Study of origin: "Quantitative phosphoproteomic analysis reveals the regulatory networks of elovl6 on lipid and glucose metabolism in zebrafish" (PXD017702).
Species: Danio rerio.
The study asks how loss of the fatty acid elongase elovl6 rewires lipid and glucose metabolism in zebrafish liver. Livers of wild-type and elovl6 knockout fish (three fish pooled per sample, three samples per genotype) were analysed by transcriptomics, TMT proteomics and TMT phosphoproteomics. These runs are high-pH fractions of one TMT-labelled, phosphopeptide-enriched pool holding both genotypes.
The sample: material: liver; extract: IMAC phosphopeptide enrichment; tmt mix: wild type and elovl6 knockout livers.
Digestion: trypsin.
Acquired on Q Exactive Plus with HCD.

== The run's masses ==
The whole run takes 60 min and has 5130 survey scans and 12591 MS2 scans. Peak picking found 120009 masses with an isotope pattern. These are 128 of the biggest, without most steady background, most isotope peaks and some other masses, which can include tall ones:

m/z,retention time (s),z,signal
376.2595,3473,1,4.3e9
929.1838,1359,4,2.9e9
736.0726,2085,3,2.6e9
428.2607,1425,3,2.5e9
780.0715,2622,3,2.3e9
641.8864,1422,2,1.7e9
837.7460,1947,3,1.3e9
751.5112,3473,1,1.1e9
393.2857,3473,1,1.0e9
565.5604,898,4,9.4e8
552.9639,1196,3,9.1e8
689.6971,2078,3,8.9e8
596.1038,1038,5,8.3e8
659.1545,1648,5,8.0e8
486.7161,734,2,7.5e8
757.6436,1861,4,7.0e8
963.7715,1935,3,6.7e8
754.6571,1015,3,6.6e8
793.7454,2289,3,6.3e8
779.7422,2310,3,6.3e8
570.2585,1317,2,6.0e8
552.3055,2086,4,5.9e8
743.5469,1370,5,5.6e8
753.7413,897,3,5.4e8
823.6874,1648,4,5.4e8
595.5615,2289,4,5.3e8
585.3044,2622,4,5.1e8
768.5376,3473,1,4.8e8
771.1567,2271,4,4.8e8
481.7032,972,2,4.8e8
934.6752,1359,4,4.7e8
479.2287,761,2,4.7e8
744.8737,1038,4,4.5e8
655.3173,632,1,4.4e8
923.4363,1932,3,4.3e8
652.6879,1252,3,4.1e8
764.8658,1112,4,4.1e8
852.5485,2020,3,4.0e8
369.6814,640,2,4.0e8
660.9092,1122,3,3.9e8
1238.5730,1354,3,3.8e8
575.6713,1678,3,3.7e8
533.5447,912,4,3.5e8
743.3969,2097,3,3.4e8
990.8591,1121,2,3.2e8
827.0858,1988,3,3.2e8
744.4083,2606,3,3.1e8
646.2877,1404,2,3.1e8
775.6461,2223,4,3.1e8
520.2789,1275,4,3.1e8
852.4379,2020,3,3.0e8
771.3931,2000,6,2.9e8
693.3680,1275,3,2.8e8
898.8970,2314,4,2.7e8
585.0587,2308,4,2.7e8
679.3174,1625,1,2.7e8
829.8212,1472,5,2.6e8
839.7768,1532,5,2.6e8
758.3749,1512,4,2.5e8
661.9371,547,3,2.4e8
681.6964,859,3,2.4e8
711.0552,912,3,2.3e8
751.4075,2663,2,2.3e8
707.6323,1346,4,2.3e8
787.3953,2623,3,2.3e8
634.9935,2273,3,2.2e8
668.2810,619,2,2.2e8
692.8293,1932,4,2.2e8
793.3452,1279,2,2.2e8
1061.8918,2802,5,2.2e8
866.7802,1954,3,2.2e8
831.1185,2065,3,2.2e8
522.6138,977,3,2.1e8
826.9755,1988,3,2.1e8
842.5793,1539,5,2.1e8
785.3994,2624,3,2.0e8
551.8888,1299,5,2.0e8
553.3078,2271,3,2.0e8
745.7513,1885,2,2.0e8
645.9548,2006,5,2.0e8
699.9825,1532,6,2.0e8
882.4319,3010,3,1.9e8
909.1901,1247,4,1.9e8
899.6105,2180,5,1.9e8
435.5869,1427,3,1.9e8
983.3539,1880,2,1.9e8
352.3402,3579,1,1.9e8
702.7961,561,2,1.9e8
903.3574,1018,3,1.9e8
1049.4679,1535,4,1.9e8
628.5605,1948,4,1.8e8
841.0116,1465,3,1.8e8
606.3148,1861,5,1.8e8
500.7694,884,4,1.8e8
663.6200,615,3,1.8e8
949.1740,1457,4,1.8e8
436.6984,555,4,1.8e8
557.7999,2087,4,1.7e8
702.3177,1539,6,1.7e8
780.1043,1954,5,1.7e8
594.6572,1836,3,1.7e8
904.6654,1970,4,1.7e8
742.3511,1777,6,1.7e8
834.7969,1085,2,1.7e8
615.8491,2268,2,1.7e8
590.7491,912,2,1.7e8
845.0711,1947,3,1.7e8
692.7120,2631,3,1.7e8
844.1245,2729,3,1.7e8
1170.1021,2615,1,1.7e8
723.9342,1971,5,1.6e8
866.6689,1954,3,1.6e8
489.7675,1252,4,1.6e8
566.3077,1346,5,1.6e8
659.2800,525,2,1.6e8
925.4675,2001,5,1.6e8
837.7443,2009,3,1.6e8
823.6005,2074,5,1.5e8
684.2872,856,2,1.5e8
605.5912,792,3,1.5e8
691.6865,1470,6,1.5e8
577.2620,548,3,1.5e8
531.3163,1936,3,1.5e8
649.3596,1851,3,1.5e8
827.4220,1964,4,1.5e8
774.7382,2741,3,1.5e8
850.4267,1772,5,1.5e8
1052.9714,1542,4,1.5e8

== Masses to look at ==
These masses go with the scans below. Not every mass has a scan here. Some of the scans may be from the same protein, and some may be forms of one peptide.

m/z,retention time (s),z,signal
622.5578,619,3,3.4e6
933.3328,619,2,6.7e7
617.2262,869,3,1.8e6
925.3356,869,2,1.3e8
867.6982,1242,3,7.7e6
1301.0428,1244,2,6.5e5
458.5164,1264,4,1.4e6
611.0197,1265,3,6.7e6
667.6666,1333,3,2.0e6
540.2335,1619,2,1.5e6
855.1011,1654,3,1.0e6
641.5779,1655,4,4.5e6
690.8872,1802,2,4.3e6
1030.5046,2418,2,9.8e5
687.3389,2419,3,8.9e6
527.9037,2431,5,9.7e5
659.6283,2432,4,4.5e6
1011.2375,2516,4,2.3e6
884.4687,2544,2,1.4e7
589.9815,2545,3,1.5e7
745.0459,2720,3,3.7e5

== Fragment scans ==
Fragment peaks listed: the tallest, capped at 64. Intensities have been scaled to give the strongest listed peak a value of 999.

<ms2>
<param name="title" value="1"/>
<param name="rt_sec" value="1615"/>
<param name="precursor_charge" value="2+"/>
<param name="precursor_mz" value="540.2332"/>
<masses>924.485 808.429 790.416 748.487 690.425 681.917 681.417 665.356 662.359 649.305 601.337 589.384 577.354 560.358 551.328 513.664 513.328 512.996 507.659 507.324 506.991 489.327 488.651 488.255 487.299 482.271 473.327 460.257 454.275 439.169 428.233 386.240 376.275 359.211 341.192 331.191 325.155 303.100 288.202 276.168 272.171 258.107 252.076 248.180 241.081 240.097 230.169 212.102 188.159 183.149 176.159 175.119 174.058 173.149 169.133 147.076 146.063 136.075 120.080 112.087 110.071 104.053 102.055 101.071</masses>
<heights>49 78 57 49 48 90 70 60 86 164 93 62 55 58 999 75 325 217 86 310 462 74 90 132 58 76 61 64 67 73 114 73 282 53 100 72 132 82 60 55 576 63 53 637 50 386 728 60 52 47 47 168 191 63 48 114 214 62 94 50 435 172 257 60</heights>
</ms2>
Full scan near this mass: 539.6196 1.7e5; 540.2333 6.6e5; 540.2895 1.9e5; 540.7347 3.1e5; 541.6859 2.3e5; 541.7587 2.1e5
Shortlist:
1. (ac)-MEQPLS(ph)PR | 99%
Source protein: Queuosine 5'-phosphate N-glycosylase/hydrolase (qng1, A4FUL9)
Peaks accounted for: 101.071 imm(Q), 102.055 imm(E), 104.053 imm(M), 112.087 imm(R-17), 146.063 a1, 174.058 b1, 175.119 y1, 272.171 y2, 276.168 y5-98^2+, 303.100 b2, 325.155 y5^2+, 341.192 y3-98, 439.169 y3, 454.275 y4-98, 551.328 y5-98, 649.305 y5, 808.429 y7-98

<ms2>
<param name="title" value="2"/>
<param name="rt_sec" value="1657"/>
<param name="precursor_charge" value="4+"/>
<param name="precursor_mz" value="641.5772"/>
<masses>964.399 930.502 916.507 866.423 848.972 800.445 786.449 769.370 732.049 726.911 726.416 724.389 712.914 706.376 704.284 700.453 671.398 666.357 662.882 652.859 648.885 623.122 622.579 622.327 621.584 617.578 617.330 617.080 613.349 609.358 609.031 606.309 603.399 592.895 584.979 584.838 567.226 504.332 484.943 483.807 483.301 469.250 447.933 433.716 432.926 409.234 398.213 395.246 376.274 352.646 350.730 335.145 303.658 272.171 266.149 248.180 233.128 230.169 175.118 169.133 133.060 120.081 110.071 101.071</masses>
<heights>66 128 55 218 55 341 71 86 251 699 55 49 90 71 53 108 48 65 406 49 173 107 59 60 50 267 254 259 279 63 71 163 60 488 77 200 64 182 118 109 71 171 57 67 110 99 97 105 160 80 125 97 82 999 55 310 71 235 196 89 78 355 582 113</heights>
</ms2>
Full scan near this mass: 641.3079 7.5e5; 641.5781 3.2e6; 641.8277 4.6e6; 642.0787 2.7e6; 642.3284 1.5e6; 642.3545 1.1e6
Shortlist:
1. (tmt)-IK(tmt)HESDGVQFPYHAGS(ph)PR | 99%
Source protein: Nuclear factor I/Xb isoform X14 (nfixb, A0AC58IZG7)
Peaks accounted for: 101.071 imm(Q), 110.071 imm(H), 120.081 imm(F), 175.118 y1, 230.169 cleaved tag, 272.171 y2, 303.658 y6-98^2+, 352.646 y6^2+, 398.213 y4-98, 409.234 b7^3+, 433.716 y8-98^2+, 469.250 y5-98, 483.807 b4^2+, 484.943 b9^3+, 567.226 y5, 584.838 b6^2+, 606.309 y6-98, 613.349 b7^2+, 617.080 parent-98^4+, 617.330 parent-98^4+ isotope, 617.578 parent-98^4+ 2nd isotope, 662.882 b8^2+, 666.357 b13^3+, 704.284 y6, 726.911 b9^2+, 769.370 y7-98, 800.445 b10^2+, 848.972 b11^2+, 866.423 y8-98, 930.502 b12^2+, 964.399 y8

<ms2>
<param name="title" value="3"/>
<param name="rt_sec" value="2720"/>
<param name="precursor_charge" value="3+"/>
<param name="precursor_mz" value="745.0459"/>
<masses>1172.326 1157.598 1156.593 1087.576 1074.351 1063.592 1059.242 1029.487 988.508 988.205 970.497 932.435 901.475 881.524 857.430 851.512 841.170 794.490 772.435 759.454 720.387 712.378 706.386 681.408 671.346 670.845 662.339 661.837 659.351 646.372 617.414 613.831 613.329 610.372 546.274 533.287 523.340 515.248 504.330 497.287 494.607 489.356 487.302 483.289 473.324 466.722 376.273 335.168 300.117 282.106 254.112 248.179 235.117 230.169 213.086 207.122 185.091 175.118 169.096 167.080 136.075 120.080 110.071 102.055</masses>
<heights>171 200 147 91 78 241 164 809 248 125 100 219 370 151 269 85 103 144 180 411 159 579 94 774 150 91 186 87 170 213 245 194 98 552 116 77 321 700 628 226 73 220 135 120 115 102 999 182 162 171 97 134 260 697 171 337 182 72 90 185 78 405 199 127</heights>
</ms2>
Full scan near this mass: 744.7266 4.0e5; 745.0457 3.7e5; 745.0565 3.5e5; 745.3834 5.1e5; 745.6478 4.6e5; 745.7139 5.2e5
Shortlist:
1. (tmt)-SFS(ph)LLPHLPPSSSPSSQR | 60%
2. (tmt)-S(ph)FSLLPHLPPSSSPSSQR | 30%
Source protein: Oxysterol-binding protein-related protein 10 isoform X1 (osbpl10a, A0AC58HZN2)
Peaks accounted for, taking the likeliest candidate: 110.071 imm(H), 120.080 imm(F), 175.118 y1, 230.169 cleaved tag, 466.722 y9^2+, 497.287 b7-98^2+, 515.248 y10^2+, 533.287 b3-98, 546.274 b7^2+, 646.372 b4-98, 712.378 parent-98^3+, 759.454 b5-98, 857.430 b5, 932.435 y9, 1029.487 y10

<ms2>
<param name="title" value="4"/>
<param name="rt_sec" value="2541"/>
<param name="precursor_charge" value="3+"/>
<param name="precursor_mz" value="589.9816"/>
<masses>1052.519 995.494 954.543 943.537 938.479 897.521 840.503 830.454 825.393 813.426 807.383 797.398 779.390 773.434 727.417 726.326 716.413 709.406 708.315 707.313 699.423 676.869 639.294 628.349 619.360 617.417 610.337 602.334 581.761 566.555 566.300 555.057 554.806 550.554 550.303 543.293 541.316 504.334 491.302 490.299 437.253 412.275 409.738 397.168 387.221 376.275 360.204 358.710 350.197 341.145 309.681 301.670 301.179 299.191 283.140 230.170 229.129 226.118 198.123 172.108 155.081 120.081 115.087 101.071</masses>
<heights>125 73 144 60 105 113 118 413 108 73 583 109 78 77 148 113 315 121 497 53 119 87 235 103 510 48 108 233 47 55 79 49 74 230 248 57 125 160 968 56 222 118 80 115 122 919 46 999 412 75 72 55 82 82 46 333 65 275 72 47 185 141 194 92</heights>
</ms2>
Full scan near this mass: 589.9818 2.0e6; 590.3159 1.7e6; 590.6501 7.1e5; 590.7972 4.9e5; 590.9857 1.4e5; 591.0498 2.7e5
Shortlist:
1. (tmt)-S(ph)LESVLGGPQDK(tmt) | 99%
Source protein: Non-receptor tyrosine-protein kinase TNK1 isoform X1 (tnk1, A0A8M2BJK0)
Peaks accounted for: 101.071 imm(Q), 155.081 internal-GP, 198.123 internal-PQ-28, 226.118 internal-PQ, 230.170 cleaved tag, 283.140 internal-GPQ, 301.179 y3-18^2+, 301.670 y3-17^2+, 341.145 internal-PQD, 350.197 y4-17^2+, 358.710 y4^2+, 376.275 y1, 387.221 y5^2+, 397.168 b1, 412.275 b2-98, 491.302 y2, 541.316 b3-98, 602.334 y3-17, 619.360 y3, 628.349 b4-98, 639.294 b3, 708.315 b4-18, 716.413 y4, 726.326 b4, 727.417 b5-98, 773.434 y5, 797.398 a5, 807.383 b5-18, 813.426 y6-17, 825.393 b5, 830.454 y6, 840.503 b6-98, 897.521 b7-98, 938.479 b6, 943.537 y7, 954.543 b8-98, 995.494 b7, 1052.519 b8

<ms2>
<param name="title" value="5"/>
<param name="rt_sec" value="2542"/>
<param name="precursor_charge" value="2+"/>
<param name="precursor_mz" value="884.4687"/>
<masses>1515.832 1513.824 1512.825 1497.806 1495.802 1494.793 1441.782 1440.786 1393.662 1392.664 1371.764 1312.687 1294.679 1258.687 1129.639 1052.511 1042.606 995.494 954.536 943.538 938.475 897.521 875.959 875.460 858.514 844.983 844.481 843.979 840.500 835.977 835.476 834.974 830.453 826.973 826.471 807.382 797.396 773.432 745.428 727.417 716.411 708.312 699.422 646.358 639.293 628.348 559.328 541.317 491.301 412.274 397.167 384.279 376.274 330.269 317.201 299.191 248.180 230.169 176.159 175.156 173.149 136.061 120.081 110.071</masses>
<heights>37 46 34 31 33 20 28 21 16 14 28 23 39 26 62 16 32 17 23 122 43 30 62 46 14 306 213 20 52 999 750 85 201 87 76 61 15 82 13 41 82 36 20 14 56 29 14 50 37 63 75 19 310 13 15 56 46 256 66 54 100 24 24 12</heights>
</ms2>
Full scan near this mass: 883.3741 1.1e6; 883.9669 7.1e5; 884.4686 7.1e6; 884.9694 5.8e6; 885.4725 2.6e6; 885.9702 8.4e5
Same neutral mass as scan 4, in a different charge state and at about the same time. Recurring here: scan 4's b7, b8, y1, y2, y4, y5, y6 and y7.
Shortlist:
1. (tmt)-S(ph)LESVLGGPQDK(tmt) | 99%
Source protein: Non-receptor tyrosine-protein kinase TNK1 isoform X1 (tnk1, A0A8M2BJK0)
Peaks accounted for: 230.169 cleaved tag, 376.274 y1, 397.167 b1, 412.274 b2-98, 491.301 y2, 541.317 b3-98, 628.348 b4-98, 639.293 b3, 708.312 b4-18, 716.411 y4, 727.417 b5-98, 773.432 y5, 807.382 b5-18, 830.453 y6, 835.476 parent-98^2+, 835.977 parent-98^2+ isotope, 840.500 b6-98, 875.460 parent-18^2+, 875.959 parent-17^2+, 897.521 b7-98, 938.475 b6, 943.538 y7, 954.536 b8-98, 995.494 b7, 1042.606 y8, 1052.511 b8, 1129.639 y9, 1258.687 y10, 1294.679 b11-98, 1371.764 y11, 1392.664 b11, 1393.662 b11 isotope

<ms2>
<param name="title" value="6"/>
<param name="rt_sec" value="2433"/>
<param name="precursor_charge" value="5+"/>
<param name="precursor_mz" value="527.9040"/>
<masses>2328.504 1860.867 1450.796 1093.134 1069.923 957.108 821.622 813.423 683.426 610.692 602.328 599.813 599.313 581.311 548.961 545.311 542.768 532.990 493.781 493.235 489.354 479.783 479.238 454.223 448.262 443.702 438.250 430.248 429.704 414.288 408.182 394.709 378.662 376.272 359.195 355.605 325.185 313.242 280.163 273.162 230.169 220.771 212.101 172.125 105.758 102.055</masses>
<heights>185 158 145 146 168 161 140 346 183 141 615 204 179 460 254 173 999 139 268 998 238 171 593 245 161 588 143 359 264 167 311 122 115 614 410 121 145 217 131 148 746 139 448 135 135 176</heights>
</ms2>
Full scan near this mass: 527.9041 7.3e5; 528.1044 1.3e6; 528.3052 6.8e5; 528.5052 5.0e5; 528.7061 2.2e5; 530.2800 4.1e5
Shortlist:
1. (tmt)-RFS(ph)DAVVIPPPRPPPPNIK(tmt) | 99%
Source protein: Non-receptor tyrosine-protein kinase TNK1 isoform X1 (tnk1, A0A8M2BJK0)
Peaks accounted for: 212.101 internal-PN, 230.169 cleaved tag, 325.185 internal-PNI, 359.195 b4-98^2+, 376.272 y1, 394.709 b5-98^2+, 408.182 b4^2+, 443.702 b5^2+, 448.262 internal-PPPR, 489.354 y2, 493.235 b6^2+, 493.781 b7-98^2+, 542.768 b7^2+, 545.311 internal-PPPRP, 548.961 b12^3+, 581.311 b13^3+, 599.313 b8^2+, 599.813 b8^2+ isotope, 683.426 y4-17

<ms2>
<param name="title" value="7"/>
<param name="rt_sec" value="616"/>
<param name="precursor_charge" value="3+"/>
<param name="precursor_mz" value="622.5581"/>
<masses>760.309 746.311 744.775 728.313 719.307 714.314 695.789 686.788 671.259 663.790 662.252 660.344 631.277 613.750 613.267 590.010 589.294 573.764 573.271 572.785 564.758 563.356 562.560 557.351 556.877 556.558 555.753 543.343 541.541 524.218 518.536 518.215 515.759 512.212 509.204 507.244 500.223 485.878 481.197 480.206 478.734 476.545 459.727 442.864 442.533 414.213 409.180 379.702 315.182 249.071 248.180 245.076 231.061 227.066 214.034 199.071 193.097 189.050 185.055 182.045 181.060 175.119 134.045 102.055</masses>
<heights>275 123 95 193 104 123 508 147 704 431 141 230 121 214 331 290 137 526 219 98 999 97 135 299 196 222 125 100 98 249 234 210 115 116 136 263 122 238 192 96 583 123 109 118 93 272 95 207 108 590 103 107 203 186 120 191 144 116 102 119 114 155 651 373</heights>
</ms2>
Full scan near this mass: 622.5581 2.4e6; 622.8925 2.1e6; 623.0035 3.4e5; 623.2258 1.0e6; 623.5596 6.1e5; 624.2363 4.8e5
Shortlist:
1. (tmt)-RGGEES(ph)EGDDM(ox)EDD | 99%
Source protein: Purine-rich element-binding protein Ba (purba, A0A0R4IS70)
Peaks accounted for: 102.055 imm(E), 134.045 y1, 227.066 internal-ED-18, 231.061 y2-18, 245.076 internal-ED, 249.071 y2, 315.182 b4^2+, 379.702 b5^2+, 414.213 b6-98^2+, 478.734 b7-98^2+, 507.244 b8-98^2+, 564.758 b9-98^2+, 613.750 b9^2+, 662.252 b10-18^2+, 671.259 b10^2+, 695.789 b11-98^2+, 744.775 b11^2+, 760.309 b12-98^2+

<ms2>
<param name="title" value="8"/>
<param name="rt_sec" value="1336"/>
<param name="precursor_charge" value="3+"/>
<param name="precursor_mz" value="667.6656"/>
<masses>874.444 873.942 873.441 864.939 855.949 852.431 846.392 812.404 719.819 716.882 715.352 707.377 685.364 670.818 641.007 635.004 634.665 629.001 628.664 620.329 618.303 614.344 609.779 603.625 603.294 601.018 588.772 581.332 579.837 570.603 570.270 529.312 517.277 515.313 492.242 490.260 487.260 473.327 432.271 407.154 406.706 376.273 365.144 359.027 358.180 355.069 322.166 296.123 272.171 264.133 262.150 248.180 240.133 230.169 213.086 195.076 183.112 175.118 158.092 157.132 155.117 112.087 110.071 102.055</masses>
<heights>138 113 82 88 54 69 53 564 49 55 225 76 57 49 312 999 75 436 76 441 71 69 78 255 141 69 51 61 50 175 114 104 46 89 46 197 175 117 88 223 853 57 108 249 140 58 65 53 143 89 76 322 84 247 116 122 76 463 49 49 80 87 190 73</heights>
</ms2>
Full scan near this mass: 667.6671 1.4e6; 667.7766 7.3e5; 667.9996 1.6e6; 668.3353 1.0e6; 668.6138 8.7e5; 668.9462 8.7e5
Shortlist:
1. (tmt)-FK(tmt)EGHTS(ph)ADLSDR | 70%
2. (tmt)-FK(tmt)EGHT(ph)SADLSDR | 10%
Source protein: NLR family CARD domain-containing protein 3 (si:ch73-24k9.2, A0AC58HZQ3), if the peptide is right
Peaks accounted for, taking the likeliest candidate: 102.055 imm(E), 110.071 imm(H), 112.087 imm(R-17), 158.092 y1-17, 175.118 y1, 230.169 cleaved tag, 432.271 b3^2+, 490.260 y4, 529.312 b5^2+, 579.837 b6^2+, 614.344 b7-98^2+, 635.004 parent-98^3+, 707.377 b9-98^2+, 846.392 y8-98

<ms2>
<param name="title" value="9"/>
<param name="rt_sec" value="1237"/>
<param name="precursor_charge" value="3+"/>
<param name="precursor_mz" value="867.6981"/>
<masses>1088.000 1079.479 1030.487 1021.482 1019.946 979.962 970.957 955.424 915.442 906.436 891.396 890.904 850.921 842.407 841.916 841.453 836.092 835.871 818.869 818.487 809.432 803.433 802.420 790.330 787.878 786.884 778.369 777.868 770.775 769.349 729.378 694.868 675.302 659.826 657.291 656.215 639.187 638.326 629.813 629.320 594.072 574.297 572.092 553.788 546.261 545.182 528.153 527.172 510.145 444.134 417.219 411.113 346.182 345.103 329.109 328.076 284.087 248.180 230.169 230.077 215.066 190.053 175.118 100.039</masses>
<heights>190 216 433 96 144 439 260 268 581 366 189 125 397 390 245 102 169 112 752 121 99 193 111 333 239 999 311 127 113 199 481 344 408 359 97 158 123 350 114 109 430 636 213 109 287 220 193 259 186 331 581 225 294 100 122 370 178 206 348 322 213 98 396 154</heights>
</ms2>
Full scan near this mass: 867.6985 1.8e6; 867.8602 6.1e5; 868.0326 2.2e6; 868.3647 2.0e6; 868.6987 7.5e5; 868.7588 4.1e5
Shortlist:
1. (ac)-GDNDTEEQDS(ph)LQK(tmt)DEEAGNR | 99%
Source protein: Rhomboid-related protein 2 isoform X1 (rhbdl2, A0AC58HHD2)
Peaks accounted for: 100.039 b1, 175.118 y1, 215.066 b2, 230.077 internal-DN, 230.169 cleaved tag, 329.109 b3, 345.103 internal-DND, 346.182 y3, 417.219 y4, 444.134 b4, 527.172 b5-18, 528.153 b5-17, 545.182 b5, 546.261 y5, 574.297 y8^2+, 629.320 y9-18^2+, 629.813 y9-17^2+, 638.326 y9^2+, 656.215 b6-18, 657.291 y6-18, 675.302 y6, 694.868 y10^2+, 729.378 y11-98^2+, 778.369 y11^2+, 786.884 y12-98^2+, 790.330 y7, 850.921 y13-98^2+, 890.904 y13-18^2+, 891.396 y13-17^2+, 915.442 y14-98^2+, 955.424 y14-18^2+, 979.962 y15-98^2+, 1019.946 y15-18^2+, 1030.487 y16-98^2+, 1079.479 y16^2+, 1088.000 y17-98^2+

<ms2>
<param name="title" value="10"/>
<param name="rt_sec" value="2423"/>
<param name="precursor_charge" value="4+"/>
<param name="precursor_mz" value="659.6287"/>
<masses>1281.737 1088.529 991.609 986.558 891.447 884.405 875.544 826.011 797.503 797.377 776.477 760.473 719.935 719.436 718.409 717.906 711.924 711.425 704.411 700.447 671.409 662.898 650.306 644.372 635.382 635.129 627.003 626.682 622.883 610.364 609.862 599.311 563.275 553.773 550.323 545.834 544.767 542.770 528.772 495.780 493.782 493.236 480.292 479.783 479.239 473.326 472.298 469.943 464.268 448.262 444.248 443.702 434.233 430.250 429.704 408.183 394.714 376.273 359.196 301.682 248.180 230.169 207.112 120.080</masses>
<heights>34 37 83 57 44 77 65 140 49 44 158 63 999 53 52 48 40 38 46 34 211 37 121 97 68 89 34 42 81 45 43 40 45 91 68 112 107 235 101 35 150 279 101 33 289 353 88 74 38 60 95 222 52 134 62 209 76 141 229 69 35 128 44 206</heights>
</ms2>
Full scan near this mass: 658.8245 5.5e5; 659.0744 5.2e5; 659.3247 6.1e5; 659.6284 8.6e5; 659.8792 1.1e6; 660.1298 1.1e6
The same neutral mass as scan 6, in a different charge state and at about the same time. Recurring here: that scan's b4^2+, b5^2+, b6^2+, b7^2+, b8^2+ and y1.
Shortlist:
1. (tmt)-RFS(ph)DAVVIPPPRPPPPNIK(tmt) | 99%
Source protein: Non-receptor tyrosine-protein kinase TNK1 isoform X1 (tnk1, A0A8M2BJK0)
Peaks accounted for: 120.080 imm(F), 230.169 cleaved tag, 301.682 b3-98^2+, 359.196 b4-98^2+, 376.273 y1, 394.714 b5-98^2+, 408.183 b4^2+, 443.702 b5^2+, 444.248 b6-98^2+, 448.262 internal-PPPR, 480.292 y11^3+, 493.236 b6^2+, 493.782 b7-98^2+, 542.770 b7^2+, 550.323 b8-98^2+, 599.311 b8^2+, 622.883 y9^2+, 635.129 parent-98^4+, 635.382 parent-98^4+ isotope, 662.898 y10-17^2+, 671.409 y10^2+, 700.447 y4, 711.425 y11-17^2+, 711.924 y11-17^2+ isotope, 719.935 y11^2+, 776.477 y12^2+, 797.503 y5, 826.011 y13^2+, 875.544 y14^2+, 986.558 b7-98, 991.609 y7

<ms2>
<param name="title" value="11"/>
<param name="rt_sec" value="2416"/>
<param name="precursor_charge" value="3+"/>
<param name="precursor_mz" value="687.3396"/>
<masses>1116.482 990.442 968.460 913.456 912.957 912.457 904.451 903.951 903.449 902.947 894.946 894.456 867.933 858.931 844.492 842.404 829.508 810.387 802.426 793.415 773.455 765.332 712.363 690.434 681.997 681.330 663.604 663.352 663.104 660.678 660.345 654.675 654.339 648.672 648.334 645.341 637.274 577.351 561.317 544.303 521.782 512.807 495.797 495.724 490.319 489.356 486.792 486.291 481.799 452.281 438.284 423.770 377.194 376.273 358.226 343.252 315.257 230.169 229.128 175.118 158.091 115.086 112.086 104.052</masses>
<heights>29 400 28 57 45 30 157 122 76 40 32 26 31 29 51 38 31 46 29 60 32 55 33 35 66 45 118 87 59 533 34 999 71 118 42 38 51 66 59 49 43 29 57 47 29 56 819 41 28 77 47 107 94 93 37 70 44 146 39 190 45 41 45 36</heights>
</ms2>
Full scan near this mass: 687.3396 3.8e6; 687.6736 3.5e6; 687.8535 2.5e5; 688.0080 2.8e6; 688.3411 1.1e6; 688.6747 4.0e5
Shortlist:
1. (tmt)-IFSIRGS(ph)PQQMEMAR | 99%
Source protein: Far upstream element-binding protein 3 isoform X1 (fubp3, A0AC58JIU8)
Peaks accounted for: 104.052 imm(M), 112.086 imm(R-17), 158.091 y1-17, 175.118 y1, 229.128 y2-17, 230.169 cleaved tag, 315.257 a1, 343.252 b1, 377.194 y3, 423.770 b5^2+, 452.281 b6^2+, 486.792 b7-98^2+, 490.319 b2, 495.724 y8^2+, 577.351 b3, 637.274 y5, 648.334 b9^2+, 654.675 parent-98^3+, 681.330 parent-18^3+, 690.434 b4, 712.363 b10^2+, 765.332 y6, 793.415 b12-98^2+, 810.387 y14-98^2+, 829.508 b5-17, 842.404 b12^2+, 858.931 b13-98^2+, 894.456 b14-98^2+, 990.442 y8, 1116.482 y10-98

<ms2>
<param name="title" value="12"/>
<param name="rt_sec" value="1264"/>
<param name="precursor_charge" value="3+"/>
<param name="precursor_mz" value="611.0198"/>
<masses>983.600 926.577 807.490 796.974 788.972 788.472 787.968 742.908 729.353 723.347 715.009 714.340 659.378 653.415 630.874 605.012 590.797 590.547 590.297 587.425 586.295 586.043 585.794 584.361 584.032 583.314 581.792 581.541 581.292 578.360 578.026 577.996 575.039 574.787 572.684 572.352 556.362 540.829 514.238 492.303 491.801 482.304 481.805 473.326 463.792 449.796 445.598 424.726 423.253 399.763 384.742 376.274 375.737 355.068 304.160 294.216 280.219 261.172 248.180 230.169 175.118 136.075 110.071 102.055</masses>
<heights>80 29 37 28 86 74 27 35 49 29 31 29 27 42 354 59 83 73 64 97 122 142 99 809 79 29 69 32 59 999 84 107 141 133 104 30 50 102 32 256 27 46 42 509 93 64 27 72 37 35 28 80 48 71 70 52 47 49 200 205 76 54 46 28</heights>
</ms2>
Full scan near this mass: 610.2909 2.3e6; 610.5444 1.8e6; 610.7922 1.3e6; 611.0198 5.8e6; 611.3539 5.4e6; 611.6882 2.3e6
Shortlist:
1. (tmt)-K(tmt)PNQGPPT(ph)PK(tmt) | 99%
Source protein: Heterogeneous nuclear ribonucleoprotein U (hnrnpub, Q5RHQ7)
Peaks accounted for: 230.169 cleaved tag, 294.216 b1^2+, 375.737 y5-98^2+, 376.274 y1, 399.763 b3^2+, 424.726 y5^2+, 463.792 b4^2+, 473.326 y2, 492.303 b5^2+, 540.829 b6^2+, 556.362 y3-98, 578.360 parent-98^3+, 587.425 b1, 605.012 parent-18^3+, 630.874 b8-98^2+, 653.415 y4-98, 807.490 y6-98, 926.577 b4, 983.600 b5

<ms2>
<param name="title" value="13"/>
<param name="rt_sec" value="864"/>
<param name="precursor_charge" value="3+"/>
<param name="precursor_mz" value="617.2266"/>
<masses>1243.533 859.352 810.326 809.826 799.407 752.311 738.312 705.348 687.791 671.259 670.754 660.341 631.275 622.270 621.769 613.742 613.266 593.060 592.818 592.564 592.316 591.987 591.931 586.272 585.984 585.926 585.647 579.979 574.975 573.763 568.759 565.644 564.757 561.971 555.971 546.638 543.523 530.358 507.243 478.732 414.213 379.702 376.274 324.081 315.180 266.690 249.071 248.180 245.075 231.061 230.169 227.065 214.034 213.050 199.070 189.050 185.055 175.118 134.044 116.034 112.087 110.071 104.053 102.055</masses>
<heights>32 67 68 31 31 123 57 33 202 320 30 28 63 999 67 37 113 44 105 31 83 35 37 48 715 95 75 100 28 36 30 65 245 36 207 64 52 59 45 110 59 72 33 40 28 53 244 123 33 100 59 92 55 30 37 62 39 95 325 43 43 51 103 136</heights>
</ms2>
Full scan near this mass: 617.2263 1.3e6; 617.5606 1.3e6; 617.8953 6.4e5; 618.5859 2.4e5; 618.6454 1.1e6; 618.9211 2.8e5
Compared with scan 7, this peptide measures about 15.99 Da lighter. The peaks in common include scan 7's b4^2+, b5^2+, b9^2+, b10^2+, y1 and y2.
Shortlist:
1. (tmt)-RGGEES(ph)EGDDMEDD | 99%
Source protein: Purine-rich element-binding protein Ba (purba, A0A0R4IS70)
Peaks accounted for: 102.055 imm(E), 104.053 imm(M), 112.087 imm(R-17), 116.034 y1-18, 134.044 y1, 227.065 internal-ED-18, 230.169 cleaved tag, 231.061 y2-18, 245.075 internal-ED, 249.071 y2, 315.180 b4^2+, 379.702 b5^2+, 414.213 b6-98^2+, 478.732 b7-98^2+, 507.243 b8-98^2+, 564.757 b9-98^2+, 613.742 b9^2+, 622.270 b10-98^2+, 671.259 b10^2+, 687.791 b11-98^2+, 752.311 b12-98^2+, 809.826 b13-98^2+, 1243.533 b10-98

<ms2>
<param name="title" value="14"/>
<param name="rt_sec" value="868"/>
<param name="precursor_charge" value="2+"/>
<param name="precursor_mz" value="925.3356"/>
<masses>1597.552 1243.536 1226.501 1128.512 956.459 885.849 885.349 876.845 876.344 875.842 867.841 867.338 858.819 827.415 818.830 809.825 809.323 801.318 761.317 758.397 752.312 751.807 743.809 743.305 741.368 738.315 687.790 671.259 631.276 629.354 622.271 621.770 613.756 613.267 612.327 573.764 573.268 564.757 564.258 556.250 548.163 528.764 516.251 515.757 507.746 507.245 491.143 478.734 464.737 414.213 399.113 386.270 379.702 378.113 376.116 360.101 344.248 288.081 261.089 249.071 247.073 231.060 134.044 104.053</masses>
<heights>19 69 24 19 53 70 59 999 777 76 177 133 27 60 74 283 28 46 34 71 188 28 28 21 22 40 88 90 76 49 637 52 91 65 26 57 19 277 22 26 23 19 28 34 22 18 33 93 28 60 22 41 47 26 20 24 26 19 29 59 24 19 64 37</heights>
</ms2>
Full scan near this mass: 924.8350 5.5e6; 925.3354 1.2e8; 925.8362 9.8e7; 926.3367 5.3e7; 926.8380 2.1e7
Same neutral mass as scan 13, in a different charge state and at about the same time. The peaks in common include that scan's b10^2+, y1 and y2.
Shortlist:
1. (tmt)-RGGEES(ph)EGDDMEDD | 99%
Source protein: Purine-rich element-binding protein Ba (purba, A0A0R4IS70)
Peaks accounted for: 104.053 imm(M), 134.044 y1, 231.060 y2-18, 247.073 internal-DM, 249.071 y2, 261.089 internal-ME, 288.081 internal-GDD, 360.101 y3-18, 376.116 internal-DME, 378.113 y3, 386.270 b1, 478.734 b7-98^2+, 491.143 y4-18, 507.245 b8-98^2+, 507.746 b8-98^2+ isotope, 564.757 b9-98^2+, 612.327 b4-17, 622.271 b10-98^2+, 629.354 b4, 671.259 b10^2+, 687.790 b11-98^2+, 741.368 b5-17, 752.312 b12-98^2+, 758.397 b5, 809.825 b13-98^2+, 827.415 b6-98, 858.819 b13^2+, 876.344 parent-98^2+, 876.845 parent-98^2+ isotope, 956.459 b7-98, 1128.512 b9-98, 1243.536 b10-98

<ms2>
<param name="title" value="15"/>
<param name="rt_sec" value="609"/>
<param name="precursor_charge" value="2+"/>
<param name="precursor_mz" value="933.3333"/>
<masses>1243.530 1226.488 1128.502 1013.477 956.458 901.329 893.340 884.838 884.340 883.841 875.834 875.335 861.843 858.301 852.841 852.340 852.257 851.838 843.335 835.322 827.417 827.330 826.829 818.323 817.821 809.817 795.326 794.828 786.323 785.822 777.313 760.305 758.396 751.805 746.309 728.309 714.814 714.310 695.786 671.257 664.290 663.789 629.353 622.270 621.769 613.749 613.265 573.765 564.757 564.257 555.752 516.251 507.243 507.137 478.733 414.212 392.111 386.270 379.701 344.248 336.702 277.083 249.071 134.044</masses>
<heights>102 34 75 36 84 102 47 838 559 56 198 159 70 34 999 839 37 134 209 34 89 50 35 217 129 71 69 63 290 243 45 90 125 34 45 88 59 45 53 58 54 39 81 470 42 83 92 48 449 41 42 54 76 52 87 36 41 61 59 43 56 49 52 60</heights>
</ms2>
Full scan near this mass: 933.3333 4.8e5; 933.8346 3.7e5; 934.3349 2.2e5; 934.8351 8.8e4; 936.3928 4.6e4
The same neutral mass as scan 7, at another charge and at about the same time. Shared peaks include scan 7's b9^2+, b10^2+, y1 and y2.
Shortlist:
1. (tmt)-RGGEES(ph)EGDDM(ox)EDD | 99%
Source protein: Purine-rich element-binding protein Ba (purba, A0A0R4IS70)
Peaks accounted for: 134.044 y1, 249.071 y2, 386.270 b1, 392.111 internal-DM(ox)E, 478.733 b7-98^2+, 507.137 y4-18, 507.243 b8-98^2+, 564.757 b9-98^2+, 613.749 b9^2+, 622.270 b10-98^2+, 629.353 b4, 671.257 b10^2+, 695.786 b11-98^2+, 758.396 b5, 760.305 b12-98^2+, 817.821 b13-98^2+, 818.323 b13-98^2+ isotope, 827.417 b6-98, 858.301 b13-17^2+, 884.340 parent-98^2+, 884.838 parent-98^2+ isotope, 901.329 parent-64^2+, 956.458 b7-98, 1013.477 b8-98, 1128.502 b9-98, 1226.488 b9, 1243.530 b10-98

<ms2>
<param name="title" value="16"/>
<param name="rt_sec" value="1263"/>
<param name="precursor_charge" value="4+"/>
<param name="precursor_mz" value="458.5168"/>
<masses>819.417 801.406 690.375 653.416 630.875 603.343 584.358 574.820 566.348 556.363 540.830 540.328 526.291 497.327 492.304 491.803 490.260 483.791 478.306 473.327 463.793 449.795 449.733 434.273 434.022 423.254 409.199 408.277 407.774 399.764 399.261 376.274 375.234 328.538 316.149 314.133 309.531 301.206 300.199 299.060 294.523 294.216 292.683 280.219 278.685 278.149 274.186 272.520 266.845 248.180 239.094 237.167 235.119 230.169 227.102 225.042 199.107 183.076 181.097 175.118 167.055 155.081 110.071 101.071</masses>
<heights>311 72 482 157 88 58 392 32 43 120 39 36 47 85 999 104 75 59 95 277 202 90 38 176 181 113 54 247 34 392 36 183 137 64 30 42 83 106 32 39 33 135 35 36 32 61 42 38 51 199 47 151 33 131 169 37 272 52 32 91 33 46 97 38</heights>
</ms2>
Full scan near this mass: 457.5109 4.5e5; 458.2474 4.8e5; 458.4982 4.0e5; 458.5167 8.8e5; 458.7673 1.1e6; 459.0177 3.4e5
Same neutral mass as scan 12, in a different charge state and at about the same time. The peaks in common include that scan's b1^2+, b3^2+, b4^2+, b5^2+, b6^2+, y1 and y2.
Shortlist:
1. (tmt)-K(tmt)PNQGPPT(ph)PK(tmt) | 99%
Source protein: Heterogeneous nuclear ribonucleoprotein U (hnrnpub, Q5RHQ7)
Peaks accounted for: 101.071 imm(Q), 230.169 cleaved tag, 237.167 y2^2+, 278.685 y3-98^2+, 294.216 b1^2+, 376.274 y1, 399.764 b3^2+, 434.022 parent-98^4+, 434.273 parent-98^4+ isotope, 463.793 b4^2+, 473.327 y2, 483.791 b5-17^2+, 492.304 b5^2+, 540.830 b6^2+, 556.363 y3-98, 630.875 b8-98^2+, 653.416 y4-98

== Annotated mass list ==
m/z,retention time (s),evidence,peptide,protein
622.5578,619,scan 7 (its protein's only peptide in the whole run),(tmt)-RGGEES(ph)EGDDM(ox)EDD,purba (rests on one peptide)
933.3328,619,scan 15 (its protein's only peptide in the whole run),(tmt)-RGGEES(ph)EGDDM(ox)EDD,purba (rests on one peptide)
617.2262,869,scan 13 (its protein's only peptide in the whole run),(tmt)-RGGEES(ph)EGDDMEDD,purba (rests on one peptide)
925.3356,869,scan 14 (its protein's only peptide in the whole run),(tmt)-RGGEES(ph)EGDDMEDD,purba (rests on one peptide)
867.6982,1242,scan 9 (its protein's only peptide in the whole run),(ac)-GDNDTEEQDS(ph)LQK(tmt)DEEAGNR,rhbdl2 (rests on one peptide)
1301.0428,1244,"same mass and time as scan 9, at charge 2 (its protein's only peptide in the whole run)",(ac)-GDNDTEEQDS(ph)LQK(tmt)DEEAGNR,rhbdl2 (rests on one peptide)
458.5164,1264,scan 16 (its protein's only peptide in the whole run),(tmt)-K(tmt)PNQGPPT(ph)PK(tmt),hnrnpub (rests on one peptide)
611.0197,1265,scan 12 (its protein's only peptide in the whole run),(tmt)-K(tmt)PNQGPPT(ph)PK(tmt),hnrnpub (rests on one peptide)
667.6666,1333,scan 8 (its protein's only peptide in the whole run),(tmt)-FK(tmt)EGHTS(ph)ADLSDR (uncertain),"si:ch73-24k9.2, if the peptide is right (rests on one peptide)"
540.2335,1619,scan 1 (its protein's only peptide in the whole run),(ac)-MEQPLS(ph)PR,qng1 (rests on one peptide)
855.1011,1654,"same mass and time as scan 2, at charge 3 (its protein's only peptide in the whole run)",(tmt)-IK(tmt)HESDGVQFPYHAGS(ph)PR,nfixb (rests on one peptide)
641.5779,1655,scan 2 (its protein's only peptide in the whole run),(tmt)-IK(tmt)HESDGVQFPYHAGS(ph)PR,nfixb (rests on one peptide)
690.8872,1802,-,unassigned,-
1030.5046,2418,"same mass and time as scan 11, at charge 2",(tmt)-IFSIRGS(ph)PQQMEMAR,fubp3
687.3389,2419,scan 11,(tmt)-IFSIRGS(ph)PQQMEMAR,fubp3
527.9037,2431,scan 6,(tmt)-RFS(ph)DAVVIPPPRPPPPNIK(tmt),tnk1
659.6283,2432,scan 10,(tmt)-RFS(ph)DAVVIPPPRPPPPNIK(tmt),tnk1
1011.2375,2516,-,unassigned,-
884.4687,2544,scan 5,(tmt)-S(ph)LESVLGGPQDK(tmt),tnk1
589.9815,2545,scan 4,(tmt)-S(ph)LESVLGGPQDK(tmt),tnk1
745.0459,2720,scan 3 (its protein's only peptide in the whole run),(tmt)-SFS(ph)LLPHLPPSSSPSSQR (site uncertain),osbpl10a (rests on one peptide)

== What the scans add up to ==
- Scans 4, 5, 6 and 10: 2 peptides of Non-receptor tyrosine-protein kinase TNK1 isoform X1 (tnk1, A0A8M2BJK0). These scans cover residues 497-508 and 537-555 of its 733 residues.